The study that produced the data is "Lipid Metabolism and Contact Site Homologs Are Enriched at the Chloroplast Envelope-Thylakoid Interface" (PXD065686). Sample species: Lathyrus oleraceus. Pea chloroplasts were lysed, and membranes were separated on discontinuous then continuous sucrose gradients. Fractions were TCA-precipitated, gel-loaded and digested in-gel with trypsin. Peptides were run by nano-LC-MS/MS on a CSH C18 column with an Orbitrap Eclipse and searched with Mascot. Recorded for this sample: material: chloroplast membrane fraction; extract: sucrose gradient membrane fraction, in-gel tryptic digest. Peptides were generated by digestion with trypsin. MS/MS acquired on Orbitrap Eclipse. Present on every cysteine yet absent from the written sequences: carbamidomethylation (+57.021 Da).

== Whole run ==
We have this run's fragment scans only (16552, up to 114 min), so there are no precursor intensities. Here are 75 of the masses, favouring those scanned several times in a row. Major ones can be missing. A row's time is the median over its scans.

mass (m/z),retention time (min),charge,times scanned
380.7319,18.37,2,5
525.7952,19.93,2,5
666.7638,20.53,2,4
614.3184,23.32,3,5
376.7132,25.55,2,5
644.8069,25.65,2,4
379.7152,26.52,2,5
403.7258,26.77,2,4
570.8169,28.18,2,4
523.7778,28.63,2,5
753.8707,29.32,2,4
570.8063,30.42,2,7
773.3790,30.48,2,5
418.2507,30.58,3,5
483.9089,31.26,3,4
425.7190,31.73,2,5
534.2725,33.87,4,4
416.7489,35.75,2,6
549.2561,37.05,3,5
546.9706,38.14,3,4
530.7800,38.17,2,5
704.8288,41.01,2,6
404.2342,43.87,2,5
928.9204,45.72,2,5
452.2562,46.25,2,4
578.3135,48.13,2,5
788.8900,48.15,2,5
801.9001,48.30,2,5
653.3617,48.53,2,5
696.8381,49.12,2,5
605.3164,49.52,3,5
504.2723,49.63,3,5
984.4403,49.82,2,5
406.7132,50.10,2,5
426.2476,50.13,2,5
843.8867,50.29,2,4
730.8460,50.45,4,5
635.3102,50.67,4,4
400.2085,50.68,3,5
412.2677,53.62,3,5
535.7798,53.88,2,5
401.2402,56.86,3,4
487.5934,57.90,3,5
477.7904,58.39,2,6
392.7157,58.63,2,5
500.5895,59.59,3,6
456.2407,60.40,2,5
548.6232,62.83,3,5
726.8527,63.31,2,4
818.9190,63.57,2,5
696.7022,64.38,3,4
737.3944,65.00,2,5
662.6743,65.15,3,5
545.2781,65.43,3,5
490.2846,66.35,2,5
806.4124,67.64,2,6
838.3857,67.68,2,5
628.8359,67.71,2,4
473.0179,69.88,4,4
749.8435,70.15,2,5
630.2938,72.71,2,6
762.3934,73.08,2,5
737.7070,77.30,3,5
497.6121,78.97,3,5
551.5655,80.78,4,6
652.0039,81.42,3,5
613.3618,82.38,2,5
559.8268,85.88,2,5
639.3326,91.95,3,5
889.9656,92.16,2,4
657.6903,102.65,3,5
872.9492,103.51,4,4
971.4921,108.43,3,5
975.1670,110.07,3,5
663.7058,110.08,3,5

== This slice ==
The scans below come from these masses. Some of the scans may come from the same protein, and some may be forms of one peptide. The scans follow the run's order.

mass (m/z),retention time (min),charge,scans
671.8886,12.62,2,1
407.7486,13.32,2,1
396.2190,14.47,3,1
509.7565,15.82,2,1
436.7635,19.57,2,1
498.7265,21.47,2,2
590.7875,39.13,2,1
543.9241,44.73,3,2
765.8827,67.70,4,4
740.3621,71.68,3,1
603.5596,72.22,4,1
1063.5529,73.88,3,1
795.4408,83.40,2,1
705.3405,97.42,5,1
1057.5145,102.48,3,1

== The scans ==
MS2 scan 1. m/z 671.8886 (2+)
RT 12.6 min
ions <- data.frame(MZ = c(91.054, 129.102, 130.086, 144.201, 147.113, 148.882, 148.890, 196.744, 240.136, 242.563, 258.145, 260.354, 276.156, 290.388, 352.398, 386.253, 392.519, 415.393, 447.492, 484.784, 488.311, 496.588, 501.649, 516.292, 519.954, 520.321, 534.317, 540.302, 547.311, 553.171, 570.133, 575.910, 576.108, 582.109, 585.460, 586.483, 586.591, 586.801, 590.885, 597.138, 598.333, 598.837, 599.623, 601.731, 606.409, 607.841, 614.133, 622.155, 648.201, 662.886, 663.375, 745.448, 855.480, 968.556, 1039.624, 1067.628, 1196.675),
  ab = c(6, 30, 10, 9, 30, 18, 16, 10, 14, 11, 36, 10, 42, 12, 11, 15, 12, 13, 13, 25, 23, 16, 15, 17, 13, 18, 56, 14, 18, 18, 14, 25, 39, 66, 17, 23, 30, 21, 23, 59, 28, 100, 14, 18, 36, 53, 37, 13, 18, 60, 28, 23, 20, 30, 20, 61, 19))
Sequences that fit:
1. KTRPDKELVEK (almost certain)
From: Protein TIC110, chloroplastic (KIW84_021671, A0A9D5B4A8)
Peaks accounted for:
| m/z | ion |
|---|---|
| 129.10 | y1-H2O |
| 130.09 | y1-NH3 |
| 147.11 | y1 |
| 258.15 | y2-H2O |
| 276.16 | y2 |
| 386.25 | b3 |
| 484.78 | b8++ |
| 488.31 | y4 |
| 534.32 | b9++ |
| 598.33 | b5 |
| 598.84 | b10++ |
| 607.84 | y10++ |
| 662.89 | parent-H2O++ |
| 663.38 | parent-NH3++ |
| 745.45 | y6 |
| 855.48 | b7 |
| 968.56 | b8 |
| 1039.62 | a9 |
| 1067.63 | b9 |
| 1196.68 | b10 |

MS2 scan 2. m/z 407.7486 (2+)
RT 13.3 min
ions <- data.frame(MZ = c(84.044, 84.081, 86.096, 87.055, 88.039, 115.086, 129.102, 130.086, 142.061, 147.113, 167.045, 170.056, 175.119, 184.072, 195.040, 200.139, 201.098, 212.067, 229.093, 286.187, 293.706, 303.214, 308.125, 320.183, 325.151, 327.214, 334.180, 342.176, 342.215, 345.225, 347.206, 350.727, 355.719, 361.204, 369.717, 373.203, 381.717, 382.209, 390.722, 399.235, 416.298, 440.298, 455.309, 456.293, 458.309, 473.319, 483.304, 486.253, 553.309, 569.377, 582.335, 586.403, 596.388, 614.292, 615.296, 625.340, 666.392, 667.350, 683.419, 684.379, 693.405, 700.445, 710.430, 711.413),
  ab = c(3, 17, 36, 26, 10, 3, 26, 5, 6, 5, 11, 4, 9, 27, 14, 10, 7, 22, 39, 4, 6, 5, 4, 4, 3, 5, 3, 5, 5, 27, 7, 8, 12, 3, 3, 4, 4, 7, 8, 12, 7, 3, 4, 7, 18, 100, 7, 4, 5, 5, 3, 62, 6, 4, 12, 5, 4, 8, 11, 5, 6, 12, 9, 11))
Sequences that fit:
1. NNLGLRK (almost certain)
From: UOS1 (Q8S4X1)
Peaks accounted for:
| m/z | ion |
|---|---|
| 84.08 | imm K-NH3 |
| 86.10 | imm L/I |
| 87.06 | a1 |
| 129.10 | y1-H2O |
| 130.09 | y1-NH3 |
| 147.11 | y1 |
| 201.10 | a2 |
| 212.07 | b2-NH3 |
| 229.09 | b2 |
| 286.19 | y2-NH3 |
| 293.71 | y5++ |
| 303.21 | y2 |
| 325.15 | b3-NH3 |
| 327.21 | internal-GLR |
| 342.18 | b3 |
| 342.22 | y6-NH3++ |
| 350.73 | y6++ |
| 399.24 | parent-NH3++ |
| 416.30 | y3 |
| 440.30 | internal-LGLR |
| 455.31 | y4-H2O |
| 456.29 | y4-NH3 |
| 473.32 | y4 |
| 569.38 | y5-NH3 |
| 586.40 | y5 |
| 683.42 | y6-NH3 |
| 700.45 | y6 |

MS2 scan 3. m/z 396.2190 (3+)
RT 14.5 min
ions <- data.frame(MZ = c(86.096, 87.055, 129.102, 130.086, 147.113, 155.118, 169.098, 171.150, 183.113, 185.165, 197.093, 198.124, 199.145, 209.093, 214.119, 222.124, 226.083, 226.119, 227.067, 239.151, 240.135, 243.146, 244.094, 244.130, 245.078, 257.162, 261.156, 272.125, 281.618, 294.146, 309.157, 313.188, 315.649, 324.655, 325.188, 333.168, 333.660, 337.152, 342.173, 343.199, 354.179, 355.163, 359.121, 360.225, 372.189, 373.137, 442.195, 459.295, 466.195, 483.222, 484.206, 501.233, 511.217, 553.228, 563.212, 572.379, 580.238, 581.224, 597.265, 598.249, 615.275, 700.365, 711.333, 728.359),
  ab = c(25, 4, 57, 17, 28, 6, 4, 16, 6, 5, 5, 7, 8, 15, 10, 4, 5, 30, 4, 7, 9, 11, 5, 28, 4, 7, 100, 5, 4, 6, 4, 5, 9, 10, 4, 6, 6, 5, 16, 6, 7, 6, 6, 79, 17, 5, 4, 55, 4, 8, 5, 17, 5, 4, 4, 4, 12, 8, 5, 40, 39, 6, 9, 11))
Sequences that fit:
1. KQDENIVVNK (almost certain)
From: Ferredoxin--NADP reductase, leaf isozyme, chloroplastic (PETH, P10933)
Peaks accounted for:
| m/z | ion |
|---|---|
| 86.10 | imm L/I |
| 87.06 | imm N |
| 129.10 | y1-H2O |
| 130.09 | y1-NH3 |
| 147.11 | y1 |
| 171.15 | internal-VV-CO |
| 199.15 | internal-VV |
| 214.12 | internal-VN |
| 227.07 | internal-DE-H2O |
| 239.15 | b2-H2O |
| 240.14 | b2-NH3 |
| 243.15 | y2-H2O |
| 244.09 | internal-QD |
| 244.13 | y2-NH3 |
| 245.08 | internal-DE |
| 257.16 | b2 |
| 261.16 | y2 |
| 313.19 | internal-VVN |
| 343.20 | y3-NH3 |
| 354.18 | b3-H2O |
| 355.16 | b3-NH3 |
| 359.12 | internal-DEN |
| 360.23 | y3 |
| 372.19 | b3 |
| 373.14 | internal-QDE |
| 459.30 | y4 |
| 483.22 | b4-H2O |
| 484.21 | b4-NH3 |
| 501.23 | b4 |
| 572.38 | y5 |
| 597.27 | b5-H2O |
| 598.25 | b5-NH3 |
| 615.28 | b5 |
| 700.37 | a6 |
| 711.33 | b6-NH3 |
| 728.36 | b6 |

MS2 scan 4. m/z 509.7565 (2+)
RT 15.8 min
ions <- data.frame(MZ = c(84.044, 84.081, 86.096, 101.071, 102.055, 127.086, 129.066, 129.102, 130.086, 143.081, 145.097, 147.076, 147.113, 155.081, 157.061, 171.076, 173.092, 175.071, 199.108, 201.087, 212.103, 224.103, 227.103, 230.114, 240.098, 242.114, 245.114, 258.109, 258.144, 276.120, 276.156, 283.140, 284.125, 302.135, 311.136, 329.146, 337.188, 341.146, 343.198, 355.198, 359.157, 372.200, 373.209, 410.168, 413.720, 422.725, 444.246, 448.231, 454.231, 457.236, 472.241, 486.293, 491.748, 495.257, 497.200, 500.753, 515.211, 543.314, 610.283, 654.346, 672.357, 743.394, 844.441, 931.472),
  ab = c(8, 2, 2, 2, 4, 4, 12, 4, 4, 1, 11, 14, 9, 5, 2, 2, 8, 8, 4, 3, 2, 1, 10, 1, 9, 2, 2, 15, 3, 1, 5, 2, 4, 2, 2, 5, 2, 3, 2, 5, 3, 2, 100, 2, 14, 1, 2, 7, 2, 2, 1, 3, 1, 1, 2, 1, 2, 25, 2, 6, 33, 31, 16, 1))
Sequences that fit:
1. SSTAEGIPEK (almost certain)
From: Protein TIC 62, chloroplastic (TIC62, Q8SKU2)
Peaks accounted for:
| m/z | ion |
|---|---|
| 84.04 | imm E-H2O |
| 84.08 | imm K-NH3 |
| 86.10 | imm L/I |
| 102.06 | imm E |
| 129.10 | y1-H2O |
| 130.09 | y1-NH3 |
| 145.10 | internal-TA-CO |
| 147.08 | a2 |
| 147.11 | y1 |
| 155.08 | internal-TA-H2O |
| 157.06 | b2-H2O |
| 173.09 | internal-TA |
| 175.07 | b2 |
| 199.11 | internal-PE-CO |
| 201.09 | internal-AE |
| 227.10 | internal-PE |
| 258.11 | b3-H2O |
| 258.14 | y2-H2O |
| 276.12 | b3 |
| 276.16 | y2 |
| 284.13 | internal-TAE-H2O |
| 302.14 | internal-TAE |
| 329.15 | b4-H2O |
| 355.20 | y3-H2O |
| 359.16 | internal-TAEG |
| 372.20 | y7++ |
| 373.21 | y3 |
| 413.72 | y8-H2O++ |
| 422.73 | y8++ |
| 457.24 | y9-H2O++ |
| 486.29 | y4 |
| 500.75 | parent-H2O++ |
| 515.21 | b6-H2O |
| 543.31 | y5 |
| 654.35 | y6-H2O |
| 672.36 | y6 |
| 743.39 | y7 |
| 844.44 | y8 |
| 931.47 | y9 |

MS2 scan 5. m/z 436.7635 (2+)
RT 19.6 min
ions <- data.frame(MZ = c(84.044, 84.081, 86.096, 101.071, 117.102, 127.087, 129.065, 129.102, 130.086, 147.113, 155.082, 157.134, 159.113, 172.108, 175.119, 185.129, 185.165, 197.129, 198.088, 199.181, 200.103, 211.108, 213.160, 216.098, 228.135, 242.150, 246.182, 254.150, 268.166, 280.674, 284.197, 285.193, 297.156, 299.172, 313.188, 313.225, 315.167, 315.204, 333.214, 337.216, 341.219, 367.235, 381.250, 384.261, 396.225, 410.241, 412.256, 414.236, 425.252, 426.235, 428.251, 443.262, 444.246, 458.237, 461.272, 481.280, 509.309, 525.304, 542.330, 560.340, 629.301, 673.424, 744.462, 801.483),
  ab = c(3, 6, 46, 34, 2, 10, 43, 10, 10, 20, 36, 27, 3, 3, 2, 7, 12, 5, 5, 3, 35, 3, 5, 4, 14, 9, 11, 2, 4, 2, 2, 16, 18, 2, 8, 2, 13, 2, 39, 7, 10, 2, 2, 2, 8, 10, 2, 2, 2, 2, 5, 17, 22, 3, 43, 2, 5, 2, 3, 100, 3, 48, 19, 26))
Sequences that fit:
1. AGALVQSVK (almost certain)
From: Protein TIC 62, chloroplastic (TIC62, Q8SKU2)
Peaks accounted for:
| m/z | ion |
|---|---|
| 84.04 | imm Q-NH3 |
| 84.08 | imm K-NH3 |
| 86.10 | imm L/I |
| 101.07 | a2 |
| 129.07 | b2 |
| 129.10 | y1-H2O |
| 130.09 | y1-NH3 |
| 147.11 | y1 |
| 157.13 | internal-AL-CO |
| 172.11 | a3 |
| 185.13 | internal-AL |
| 185.17 | internal-LV-CO |
| 198.09 | internal-QS-H2O |
| 200.10 | b3 |
| 213.16 | internal-LV |
| 216.10 | internal-QS |
| 228.14 | internal-VQ |
| 242.15 | internal-GAL |
| 246.18 | y2 |
| 280.67 | y5++ |
| 284.20 | internal-ALV |
| 285.19 | a4 |
| 297.16 | internal-VQS-H2O |
| 313.19 | b4 |
| 315.17 | internal-VQS |
| 315.20 | y3-H2O |
| 333.21 | y3 |
| 337.22 | y6++ |
| 341.22 | internal-LVQ |
| 384.26 | a5 |
| 412.26 | b5 |
| 414.24 | internal-VQSV |
| 428.25 | parent-NH3++ |
| 443.26 | y4-H2O |
| 444.25 | y4-NH3 |
| 461.27 | y4 |
| 542.33 | y5-H2O |
| 560.34 | y5 |
| 673.42 | y6 |
| 744.46 | y7 |
| 801.48 | y8 |

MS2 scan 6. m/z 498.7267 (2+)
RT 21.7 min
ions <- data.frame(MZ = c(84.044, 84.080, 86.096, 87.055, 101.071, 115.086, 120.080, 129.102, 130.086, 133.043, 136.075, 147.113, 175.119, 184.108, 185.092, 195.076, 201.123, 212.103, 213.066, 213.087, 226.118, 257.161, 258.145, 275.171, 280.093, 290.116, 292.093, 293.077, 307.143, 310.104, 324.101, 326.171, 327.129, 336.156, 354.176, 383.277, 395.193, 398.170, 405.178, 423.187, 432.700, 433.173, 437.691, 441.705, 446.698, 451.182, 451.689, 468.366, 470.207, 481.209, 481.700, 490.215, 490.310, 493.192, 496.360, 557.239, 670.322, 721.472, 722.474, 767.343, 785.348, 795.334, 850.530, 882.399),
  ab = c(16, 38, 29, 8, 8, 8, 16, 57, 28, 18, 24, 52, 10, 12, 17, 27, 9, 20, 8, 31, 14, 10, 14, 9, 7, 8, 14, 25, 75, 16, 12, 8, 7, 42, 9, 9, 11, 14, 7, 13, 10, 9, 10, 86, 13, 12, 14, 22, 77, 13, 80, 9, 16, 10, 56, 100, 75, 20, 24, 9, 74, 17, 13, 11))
Sequences that fit:
1. NPDLSYCK (almost certain)
From: Protein TIC 62, chloroplastic (TIC62, Q8SKU2)
Peaks accounted for:
| m/z | ion |
|---|---|
| 84.08 | imm K-NH3 |
| 86.10 | imm L/I |
| 87.06 | a1 |
| 129.10 | y1-H2O |
| 130.09 | y1-NH3 |
| 133.04 | imm C(cam) |
| 136.08 | imm Y |
| 147.11 | y1 |
| 184.11 | a2 |
| 185.09 | internal-PD-CO |
| 195.08 | b2-NH3 |
| 201.12 | internal-LS |
| 212.10 | b2 |
| 213.09 | internal-PD |
| 290.12 | y2-NH3 |
| 307.14 | y2 |
| 310.10 | b3-NH3 |
| 324.10 | internal-YC |
| 326.17 | internal-PDL |
| 327.13 | b3 |
| 423.19 | b4-NH3 |
| 432.70 | y7-H2O++ |
| 441.71 | y7++ |
| 470.21 | y3 |
| 490.22 | parent-NH3++ |
| 557.24 | y4 |
| 670.32 | y5 |
| 767.34 | y6-H2O |
| 785.35 | y6 |
| 882.40 | y7 |

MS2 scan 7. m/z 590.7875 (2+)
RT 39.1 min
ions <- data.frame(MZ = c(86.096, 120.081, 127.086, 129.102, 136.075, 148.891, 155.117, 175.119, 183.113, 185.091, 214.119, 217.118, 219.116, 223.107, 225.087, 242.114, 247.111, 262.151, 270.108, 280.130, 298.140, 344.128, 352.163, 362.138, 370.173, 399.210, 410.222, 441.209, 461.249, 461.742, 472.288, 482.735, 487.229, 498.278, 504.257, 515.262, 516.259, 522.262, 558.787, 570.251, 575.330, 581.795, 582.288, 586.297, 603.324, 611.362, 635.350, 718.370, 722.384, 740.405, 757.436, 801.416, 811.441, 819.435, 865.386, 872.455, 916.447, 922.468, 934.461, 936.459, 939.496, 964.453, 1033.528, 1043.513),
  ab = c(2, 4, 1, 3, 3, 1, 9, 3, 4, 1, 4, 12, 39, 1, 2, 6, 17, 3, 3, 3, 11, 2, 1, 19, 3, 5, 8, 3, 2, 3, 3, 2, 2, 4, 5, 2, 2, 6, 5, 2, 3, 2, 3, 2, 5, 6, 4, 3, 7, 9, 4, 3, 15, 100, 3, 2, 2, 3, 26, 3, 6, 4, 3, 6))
Sequences that fit:
1. M(+15.99)VDPSYRVPT (almost certain)
From: Plastid-lipid-associated protein 4 (KIW84_015813, A0A9D5BRU3)
Peaks accounted for:
| m/z | ion |
|---|---|
| 136.08 | imm Y |
| 183.11 | b2-CH4SO |
| 185.09 | internal-PS |
| 217.12 | y2 |
| 219.12 | a2 |
| 247.11 | b2 |
| 298.14 | b3-CH4SO |
| 344.13 | b3-H2O |
| 362.14 | b3 |
| 410.22 | y7++ |
| 472.29 | y4 |
| 482.74 | b8++ |
| 504.26 | internal-PSYR |
| 558.79 | parent-CH4SO++ |
| 603.32 | internal-PSYRV |
| 635.35 | y5 |
| 722.38 | y6 |
| 819.44 | y7 |
| 865.39 | b7 |
| 916.45 | y8-H2O |
| 934.46 | y8 |
| 936.46 | a8 |
| 964.45 | b8 |
| 1033.53 | y9 |

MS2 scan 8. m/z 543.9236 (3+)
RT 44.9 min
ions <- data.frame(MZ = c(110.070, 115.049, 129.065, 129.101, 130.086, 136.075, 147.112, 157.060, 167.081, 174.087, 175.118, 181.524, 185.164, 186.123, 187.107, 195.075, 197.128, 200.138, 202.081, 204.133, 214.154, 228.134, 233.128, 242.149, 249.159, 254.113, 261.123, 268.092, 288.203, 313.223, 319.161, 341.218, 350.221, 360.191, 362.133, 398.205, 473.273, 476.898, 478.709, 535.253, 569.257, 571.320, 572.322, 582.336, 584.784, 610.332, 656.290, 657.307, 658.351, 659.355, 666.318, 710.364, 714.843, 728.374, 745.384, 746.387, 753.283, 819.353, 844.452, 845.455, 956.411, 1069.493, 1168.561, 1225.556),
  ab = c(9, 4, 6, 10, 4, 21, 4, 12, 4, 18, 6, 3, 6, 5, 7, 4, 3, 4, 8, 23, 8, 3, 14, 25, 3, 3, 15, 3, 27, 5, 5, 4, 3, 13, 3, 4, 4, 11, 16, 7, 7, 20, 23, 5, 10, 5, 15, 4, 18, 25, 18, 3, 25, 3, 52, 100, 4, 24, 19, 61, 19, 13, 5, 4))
Sequences that fit:
1. NSPYVLHYSSYDGK (almost certain)
From: Geranylgeranyl diphosphate reductase, chloroplastic (KIW84_041657, A0A9D4XD85)
Peaks accounted for:
| m/z | ion |
|---|---|
| 110.07 | imm H |
| 129.10 | y1-H2O |
| 130.09 | y1-NH3 |
| 136.08 | imm Y |
| 147.11 | y1 |
| 174.09 | a2 |
| 186.12 | y2-H2O |
| 187.11 | y2-NH3 |
| 202.08 | b2 |
| 204.13 | y2 |
| 319.16 | y3 |
| 350.22 | internal-VLH |
| 360.19 | internal-PYV |
| 473.27 | internal-PYVL |
| 476.90 | y12+++ |
| 478.71 | y8++ |
| 535.25 | y9++ |
| 569.26 | y5 |
| 584.78 | y10++ |
| 610.33 | internal-PYVLH |
| 656.29 | y6 |
| 657.31 | y11-H2O++ |
| 666.32 | y11++ |
| 714.84 | y12++ |
| 819.35 | y7 |
| 956.41 | y8 |
| 1069.49 | y9 |
| 1168.56 | y10 |
Likely interfering peptide: AGIVSSPADLR (2+), giving b2 129.07, y1 175.12, b3 242.15, y2 288.20, b4 341.22, y5 571.32, y6 658.35, y7 745.38, y8 844.45

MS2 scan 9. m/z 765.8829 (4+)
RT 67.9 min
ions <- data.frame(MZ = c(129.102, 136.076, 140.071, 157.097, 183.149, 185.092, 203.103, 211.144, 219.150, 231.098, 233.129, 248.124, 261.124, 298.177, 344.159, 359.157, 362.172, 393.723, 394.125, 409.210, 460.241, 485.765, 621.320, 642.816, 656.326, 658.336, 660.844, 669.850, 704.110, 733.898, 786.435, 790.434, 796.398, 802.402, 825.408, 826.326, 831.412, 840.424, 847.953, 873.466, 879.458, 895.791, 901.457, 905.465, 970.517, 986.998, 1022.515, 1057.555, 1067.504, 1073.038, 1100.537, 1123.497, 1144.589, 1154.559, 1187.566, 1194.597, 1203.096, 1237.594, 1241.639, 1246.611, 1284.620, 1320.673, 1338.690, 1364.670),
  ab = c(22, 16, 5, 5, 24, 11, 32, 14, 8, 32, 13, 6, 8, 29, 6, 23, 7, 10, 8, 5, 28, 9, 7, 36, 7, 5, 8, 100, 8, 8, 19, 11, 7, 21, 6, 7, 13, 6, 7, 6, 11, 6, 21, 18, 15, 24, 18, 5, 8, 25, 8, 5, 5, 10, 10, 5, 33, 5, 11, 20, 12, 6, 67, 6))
Sequences that fit:
1. TEQPLSPYTAYDDLKPPSSPSPTKPSEK (almost certain)
From: Protein TIC 62, chloroplastic (TIC62, Q8SKU2)
Peaks accounted for:
| m/z | ion |
|---|---|
| 129.10 | y1-H2O |
| 136.08 | imm Y |
| 157.10 | internal-SP-CO |
| 183.15 | internal-PL-CO |
| 185.09 | internal-SP |
| 203.10 | a2 |
| 211.14 | internal-PL |
| 231.10 | b2 |
| 233.13 | internal-PY-CO |
| 261.12 | internal-PY |
| 298.18 | internal-PLS |
| 344.16 | internal-PYT-H2O |
| 359.16 | b3 |
| 362.17 | internal-PYT |
| 393.72 | y7++ |
| 394.13 | internal-YDD |
| 460.24 | y4 |
| 485.77 | y9++ |
| 621.32 | y12++ |
| 656.33 | b6 |
| 658.34 | y18+++ |
| 660.84 | y13-H2O++ |
| 669.85 | y13++ |
| 733.90 | y14++ |
| 786.44 | y7 |
| 790.43 | y15++ |
| 802.40 | y22+++ |
| 831.41 | y23+++ |
| 847.95 | y16++ |
| 873.47 | y8 |
| 901.46 | y25+++ |
| 905.47 | y17++ |
| 970.52 | y9 |
| 987.00 | y18++ |
| 1022.52 | y19++ |
| 1057.56 | y10 |
| 1073.04 | y20++ |
| 1144.59 | y11 |
| 1194.60 | y22-NH3++ |
| 1203.10 | y22++ |
| 1241.64 | y12 |
| 1246.61 | y23++ |
| 1320.67 | y13-H2O |
| 1338.69 | y13 |

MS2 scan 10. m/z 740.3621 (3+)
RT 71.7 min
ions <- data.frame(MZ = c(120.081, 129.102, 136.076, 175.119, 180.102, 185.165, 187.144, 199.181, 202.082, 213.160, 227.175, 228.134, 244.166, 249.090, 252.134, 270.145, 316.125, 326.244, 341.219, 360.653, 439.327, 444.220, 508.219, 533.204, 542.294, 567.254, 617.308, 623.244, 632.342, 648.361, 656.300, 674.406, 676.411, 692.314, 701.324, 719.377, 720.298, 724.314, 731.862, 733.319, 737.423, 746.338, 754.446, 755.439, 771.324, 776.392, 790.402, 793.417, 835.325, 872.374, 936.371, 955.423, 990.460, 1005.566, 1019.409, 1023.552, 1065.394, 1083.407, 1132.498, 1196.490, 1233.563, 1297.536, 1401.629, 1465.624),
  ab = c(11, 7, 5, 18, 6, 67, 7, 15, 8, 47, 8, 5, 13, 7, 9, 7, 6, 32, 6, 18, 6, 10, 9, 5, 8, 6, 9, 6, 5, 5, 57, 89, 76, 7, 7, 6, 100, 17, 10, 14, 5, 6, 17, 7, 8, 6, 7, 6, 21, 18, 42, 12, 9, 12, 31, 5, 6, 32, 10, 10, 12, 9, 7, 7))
Sequences that fit:
1. VILINSNPATIM(+15.99)TDPDM(+15.99)ADR (almost certain)
From: Carbamoyl phosphate synthase arginine-specific large chain, chloroplastic (KIW84_057661, A0A9D5AP59)
Peaks accounted for:
| m/z | ion |
|---|---|
| 175.12 | y1 |
| 185.17 | a2 |
| 199.18 | internal-IL-CO |
| 202.08 | internal-NS |
| 213.16 | b2 |
| 227.18 | internal-IL |
| 228.13 | internal-IN |
| 249.09 | internal-M(+15.99)T |
| 252.13 | internal-PAT-H2O |
| 270.15 | internal-PAT |
| 316.13 | internal-NSN |
| 326.24 | b3 |
| 341.22 | internal-LIN |
| 360.65 | y6++ |
| 439.33 | b4 |
| 444.22 | y4-CH4SO |
| 508.22 | y4 |
| 533.20 | y9-H2O++ |
| 623.24 | y5 |
| 656.30 | y6-CH4SO |
| 701.32 | y13-CH4SO++ |
| 720.30 | y6 |
| 724.31 | y13-H2O++ |
| 733.32 | y13++ |
| 737.42 | b7-NH3 |
| 754.45 | b7 |
| 771.32 | y7-CH4SO |
| 835.33 | y7 |
| 872.37 | y8-CH4SO |
| 936.37 | y8 |
| 1005.57 | b10-H2O |
| 1019.41 | y9-CH4SO |
| 1065.39 | y9-H2O |
| 1083.41 | y9 |
| 1132.50 | y10-CH4SO |
| 1196.49 | y10 |
| 1297.54 | y11 |
| 1401.63 | y13-CH4SO |
| 1465.62 | y13 |

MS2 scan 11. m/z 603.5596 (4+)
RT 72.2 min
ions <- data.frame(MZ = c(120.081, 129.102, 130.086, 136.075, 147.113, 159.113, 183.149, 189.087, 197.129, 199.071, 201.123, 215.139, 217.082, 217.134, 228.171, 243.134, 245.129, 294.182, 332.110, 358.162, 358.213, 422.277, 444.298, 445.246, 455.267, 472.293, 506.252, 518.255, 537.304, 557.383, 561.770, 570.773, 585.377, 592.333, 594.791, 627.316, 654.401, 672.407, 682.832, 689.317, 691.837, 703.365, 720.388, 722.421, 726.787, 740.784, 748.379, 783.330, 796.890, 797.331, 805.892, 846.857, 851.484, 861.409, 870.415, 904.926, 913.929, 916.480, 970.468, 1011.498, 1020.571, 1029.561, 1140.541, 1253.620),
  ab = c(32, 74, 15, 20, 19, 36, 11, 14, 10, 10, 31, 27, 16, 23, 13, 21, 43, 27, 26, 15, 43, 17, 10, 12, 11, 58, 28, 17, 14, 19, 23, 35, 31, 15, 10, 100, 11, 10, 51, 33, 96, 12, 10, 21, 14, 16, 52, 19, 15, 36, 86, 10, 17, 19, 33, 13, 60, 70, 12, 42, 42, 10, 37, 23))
Sequences that fit: not identified

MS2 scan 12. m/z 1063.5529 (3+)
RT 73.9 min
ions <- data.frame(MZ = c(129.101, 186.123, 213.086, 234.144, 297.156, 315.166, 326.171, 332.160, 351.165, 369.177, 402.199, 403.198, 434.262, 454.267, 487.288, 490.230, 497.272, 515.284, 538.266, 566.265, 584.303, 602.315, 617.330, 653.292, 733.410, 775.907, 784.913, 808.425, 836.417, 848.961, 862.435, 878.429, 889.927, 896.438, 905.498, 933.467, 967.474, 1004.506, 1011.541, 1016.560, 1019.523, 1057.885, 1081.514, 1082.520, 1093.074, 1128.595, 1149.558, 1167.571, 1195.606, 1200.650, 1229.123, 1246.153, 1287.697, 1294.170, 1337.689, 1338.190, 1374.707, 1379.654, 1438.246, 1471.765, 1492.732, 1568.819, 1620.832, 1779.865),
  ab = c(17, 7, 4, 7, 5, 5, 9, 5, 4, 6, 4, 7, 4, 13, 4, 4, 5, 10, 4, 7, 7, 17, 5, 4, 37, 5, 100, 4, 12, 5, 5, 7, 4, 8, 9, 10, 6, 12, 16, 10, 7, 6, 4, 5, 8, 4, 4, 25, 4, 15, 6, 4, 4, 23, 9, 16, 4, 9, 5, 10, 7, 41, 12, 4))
Sequences that fit:
1. GKESLSPYAAYPDLKPPSSPSPSVPTTSLSK (almost certain)
From: Protein TIC 62, chloroplastic (TIC62, Q8SKU2)
Peaks accounted for:
| m/z | ion |
|---|---|
| 129.10 | y1-H2O |
| 186.12 | b2 |
| 213.09 | internal-PD |
| 234.14 | y2 |
| 297.16 | b3-H2O |
| 315.17 | b3 |
| 326.17 | internal-PDL |
| 332.16 | internal-PYA |
| 369.18 | internal-PPSS |
| 402.20 | b4 |
| 403.20 | internal-PYAA |
| 434.26 | y4 |
| 454.27 | internal-PDLK |
| 487.29 | a5 |
| 497.27 | b5-H2O |
| 515.28 | b5 |
| 566.27 | internal-PYAAY |
| 584.30 | b6-H2O |
| 602.32 | b6 |
| 733.41 | y7 |
| 775.91 | y16-H2O++ |
| 784.91 | y16++ |
| 848.96 | y17++ |
| 862.44 | b8 |
| 905.50 | y18++ |
| 933.47 | b9 |
| 1004.51 | b10 |
| 1011.54 | y20++ |
| 1016.56 | y10 |
| 1057.89 | parent-NH3+++ |
| 1093.07 | y21++ |
| 1128.60 | y22++ |
| 1149.56 | b11-H2O |
| 1167.57 | b11 |
| 1200.65 | y12 |
| 1294.17 | y25++ |
| 1337.69 | y26++ |
| 1338.19 | y26++ isotope |
| 1374.71 | y14 |
| 1379.65 | b13 |
| 1471.77 | y15 |
| 1492.73 | b14 |
| 1568.82 | y16 |
| 1620.83 | b15 |

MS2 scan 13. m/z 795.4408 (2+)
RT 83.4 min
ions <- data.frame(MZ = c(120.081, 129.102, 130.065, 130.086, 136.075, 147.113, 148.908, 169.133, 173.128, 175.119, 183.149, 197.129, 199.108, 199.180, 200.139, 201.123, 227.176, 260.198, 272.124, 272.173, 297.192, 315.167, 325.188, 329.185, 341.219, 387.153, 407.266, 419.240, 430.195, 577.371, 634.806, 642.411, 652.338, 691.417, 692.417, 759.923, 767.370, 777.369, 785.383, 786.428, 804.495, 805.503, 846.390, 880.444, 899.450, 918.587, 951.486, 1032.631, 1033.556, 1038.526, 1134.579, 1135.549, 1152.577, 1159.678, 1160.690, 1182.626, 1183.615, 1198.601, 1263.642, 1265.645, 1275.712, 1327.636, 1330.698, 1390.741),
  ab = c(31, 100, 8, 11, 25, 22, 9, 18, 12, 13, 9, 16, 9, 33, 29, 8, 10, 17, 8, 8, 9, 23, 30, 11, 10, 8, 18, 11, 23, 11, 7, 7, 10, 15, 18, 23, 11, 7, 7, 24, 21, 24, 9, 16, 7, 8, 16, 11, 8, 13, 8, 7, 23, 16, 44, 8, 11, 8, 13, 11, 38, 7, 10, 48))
Sequences that fit:
1. AKDN(+0.98)GANIINGLFLK at M+1 (highly likely)
From: Geranylgeranyl diphosphate reductase, chloroplastic (KIW84_041657, A0A9D4XD85)
Peaks accounted for:
| m/z | ion |
|---|---|
| 120.08 | imm F |
| 129.10 | y1-H2O |
| 130.09 | y1-NH3 |
| 147.11 | y1 |
| 200.14 | b2 |
| 260.20 | y2 |
| 315.17 | b3 |
| 341.22 | internal-NII |
| 407.27 | y3 |
| 430.20 | b4 |
| 577.37 | y5 |
| 691.42 | y6 |
| 692.42 | y6 isotope |
| 767.37 | b8-H2O |
| 785.38 | b8 |
| 786.43 | parent-NH3++ |
| 804.50 | y7 |
| 805.50 | y7 isotope |
| 880.44 | b9-H2O |
| 1159.68 | y11 |
| 1160.69 | y11 isotope |
| 1182.63 | b12 |

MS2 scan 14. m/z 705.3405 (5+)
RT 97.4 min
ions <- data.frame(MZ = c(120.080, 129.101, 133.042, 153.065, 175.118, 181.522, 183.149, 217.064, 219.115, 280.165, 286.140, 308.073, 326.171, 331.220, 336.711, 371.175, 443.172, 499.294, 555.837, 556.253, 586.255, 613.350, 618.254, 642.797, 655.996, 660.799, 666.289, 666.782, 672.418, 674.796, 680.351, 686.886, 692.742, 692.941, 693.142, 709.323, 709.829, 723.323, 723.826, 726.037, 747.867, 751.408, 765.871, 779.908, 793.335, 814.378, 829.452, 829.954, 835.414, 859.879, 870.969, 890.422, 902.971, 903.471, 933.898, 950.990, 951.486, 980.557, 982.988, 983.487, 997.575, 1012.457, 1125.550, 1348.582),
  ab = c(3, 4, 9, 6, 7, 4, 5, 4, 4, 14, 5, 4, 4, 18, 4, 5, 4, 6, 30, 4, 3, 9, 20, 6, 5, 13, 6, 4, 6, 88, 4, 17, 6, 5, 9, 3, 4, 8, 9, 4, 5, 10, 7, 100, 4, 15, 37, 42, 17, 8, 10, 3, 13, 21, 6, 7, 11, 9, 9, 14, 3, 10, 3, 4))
Sequences that fit:
1. KM(+15.99)DNCKPCGGAIPLCM(+15.99)VGEFDLPLDIIDRR (almost certain)
From: Geranylgeranyl diphosphate reductase, chloroplastic (KIW84_041657, A0A9D4XD85)
Peaks accounted for:
| m/z | ion |
|---|---|
| 120.08 | imm F |
| 133.04 | imm C(cam) |
| 175.12 | y1 |
| 280.17 | y4++ |
| 286.14 | internal-VGE |
| 308.07 | internal-CM(+15.99) |
| 326.17 | internal-DLP |
| 331.22 | y2 |
| 336.71 | y5++ |
| 371.18 | internal-PLC |
| 443.17 | internal-PCGGA |
| 499.29 | y8++ |
| 555.84 | y9++ |
| 556.25 | internal-PCGGAI |
| 613.35 | y10++ |
| 618.25 | b11++ |
| 666.29 | b12-NH3++ |
| 672.42 | y5 |
| 674.80 | b12++ |
| 686.89 | y11++ |
| 723.32 | b13++ |
| 723.83 | b13++ isotope |
| 751.41 | y12++ |
| 779.91 | y13++ |
| 793.34 | b6 |
| 829.45 | y14++ |
| 829.95 | y14++ isotope |
| 859.88 | b15++ |
| 870.97 | y15-CH4SO++ |
| 902.97 | y15++ |
| 903.47 | y15++ isotope |
| 950.99 | y16-CH4SO++ |
| 951.49 | y16-CH4SO++ isotope |
| 980.56 | y8-NH3 |
| 982.99 | y16++ |
| 983.49 | y16++ isotope |
| 997.58 | y8 |
| 1348.58 | b12 |

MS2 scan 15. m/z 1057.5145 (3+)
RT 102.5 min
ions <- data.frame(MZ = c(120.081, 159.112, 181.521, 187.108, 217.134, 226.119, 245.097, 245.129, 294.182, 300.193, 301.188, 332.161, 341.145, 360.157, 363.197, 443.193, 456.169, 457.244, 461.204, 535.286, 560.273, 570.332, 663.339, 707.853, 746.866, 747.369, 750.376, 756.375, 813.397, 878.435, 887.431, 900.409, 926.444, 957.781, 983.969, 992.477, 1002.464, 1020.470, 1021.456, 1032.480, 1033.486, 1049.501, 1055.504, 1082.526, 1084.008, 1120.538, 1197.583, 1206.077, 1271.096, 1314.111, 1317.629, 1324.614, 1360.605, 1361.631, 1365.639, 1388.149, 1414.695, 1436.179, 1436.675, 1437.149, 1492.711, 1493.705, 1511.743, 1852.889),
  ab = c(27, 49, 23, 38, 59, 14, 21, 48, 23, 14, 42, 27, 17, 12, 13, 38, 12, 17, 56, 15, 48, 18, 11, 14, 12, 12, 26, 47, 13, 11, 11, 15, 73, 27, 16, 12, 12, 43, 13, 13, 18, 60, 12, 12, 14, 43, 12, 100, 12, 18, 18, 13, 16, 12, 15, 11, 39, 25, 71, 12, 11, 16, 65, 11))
Sequences that fit:
1. SVIPFSEPFTVDPENPPPEKDYDIYFK (almost certain)
From: UOS1 (Q8S4X1)
Peaks accounted for:
| m/z | ion |
|---|---|
| 120.08 | imm F |
| 159.11 | a2 |
| 187.11 | b2 |
| 217.13 | internal-PF-CO |
| 245.13 | internal-PF |
| 294.18 | y2 |
| 300.19 | b3 |
| 332.16 | internal-PFS |
| 341.15 | internal-PEN |
| 456.17 | internal-DPEN |
| 457.24 | y3 |
| 461.20 | internal-PFSE |
| 560.27 | internal-PFTVD |
| 570.33 | y4 |
| 707.85 | y11++ |
| 747.37 | y12-H2O++ |
| 756.38 | y12++ |
| 813.40 | y13++ |
| 926.44 | y15++ |
| 957.78 | y24+++ |
| 983.97 | y16++ |
| 1033.49 | y17++ |
| 1084.01 | y18++ |
| 1197.58 | y20-NH3++ |
| 1206.08 | y20++ |
| 1314.11 | y22++ |
| 1317.63 | y10 |
| 1414.70 | y11 |
| 1436.18 | y24++ |
| 1436.68 | y24++ isotope |
| 1492.71 | y25++ |
| 1511.74 | y12 |

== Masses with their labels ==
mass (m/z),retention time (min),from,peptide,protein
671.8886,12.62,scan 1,KTRPDKELVEK,"Protein TIC110, chloroplastic (A0A9D5B4A8)"
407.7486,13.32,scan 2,NNLGLRK,UOS1 (Q8S4X1)
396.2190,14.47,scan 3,KQDENIVVNK,PETH
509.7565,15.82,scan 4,SSTAEGIPEK,TIC62
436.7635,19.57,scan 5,AGALVQSVK,TIC62
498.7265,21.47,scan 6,NPDLSYCK,TIC62
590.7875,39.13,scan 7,M(+15.99)VDPSYRVPT,Plastid-lipid-associated protein 4 (A0A9D5BRU3)
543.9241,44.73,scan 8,NSPYVLHYSSYDGK,"Geranylgeranyl diphosphate reductase, chloroplastic (A0A9D4XD85)"
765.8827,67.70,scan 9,TEQPLSPYTAYDDLKPPSSPSPTKPSEK,TIC62
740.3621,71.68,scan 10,VILINSNPATIM(+15.99)TDPDM(+15.99)ADR,"Carbamoyl phosphate synthase arginine-specific large chain, chloroplastic (A0A9D5AP59)"
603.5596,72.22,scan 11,not assigned,-
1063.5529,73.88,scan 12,GKESLSPYAAYPDLKPPSSPSPSVPTTSLSK,TIC62
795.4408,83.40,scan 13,AKDN(+0.98)GANIINGLFLK at M+1,"Geranylgeranyl diphosphate reductase, chloroplastic (A0A9D4XD85)"
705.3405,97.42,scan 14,KM(+15.99)DNCKPCGGAIPLCM(+15.99)VGEFDLPLDIIDRR,"Geranylgeranyl diphosphate reductase, chloroplastic (A0A9D4XD85)"
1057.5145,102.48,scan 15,SVIPFSEPFTVDPENPPPEKDYDIYFK,UOS1 (Q8S4X1)

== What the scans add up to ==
- Scans 2 and 15: 2 peptides of UOS1 (Q8S4X1). These scans cover residues 269-275 and 575-601 of its 620 residues.
- Scans 4, 5, 6, 9 and 12: 5 peptides of Protein TIC 62, chloroplastic (TIC62, Q8SKU2). These scans cover residues 73-82, 125-133, 304-311, 384-411 and 447-477 of its 534 residues.
- Scans 8, 13 and 14: 3 peptides of Geranylgeranyl diphosphate reductase, chloroplastic (KIW84_041657, A0A9D4XD85). These scans cover residues 82-111, 153-167 and 175-188 of its 462 residues.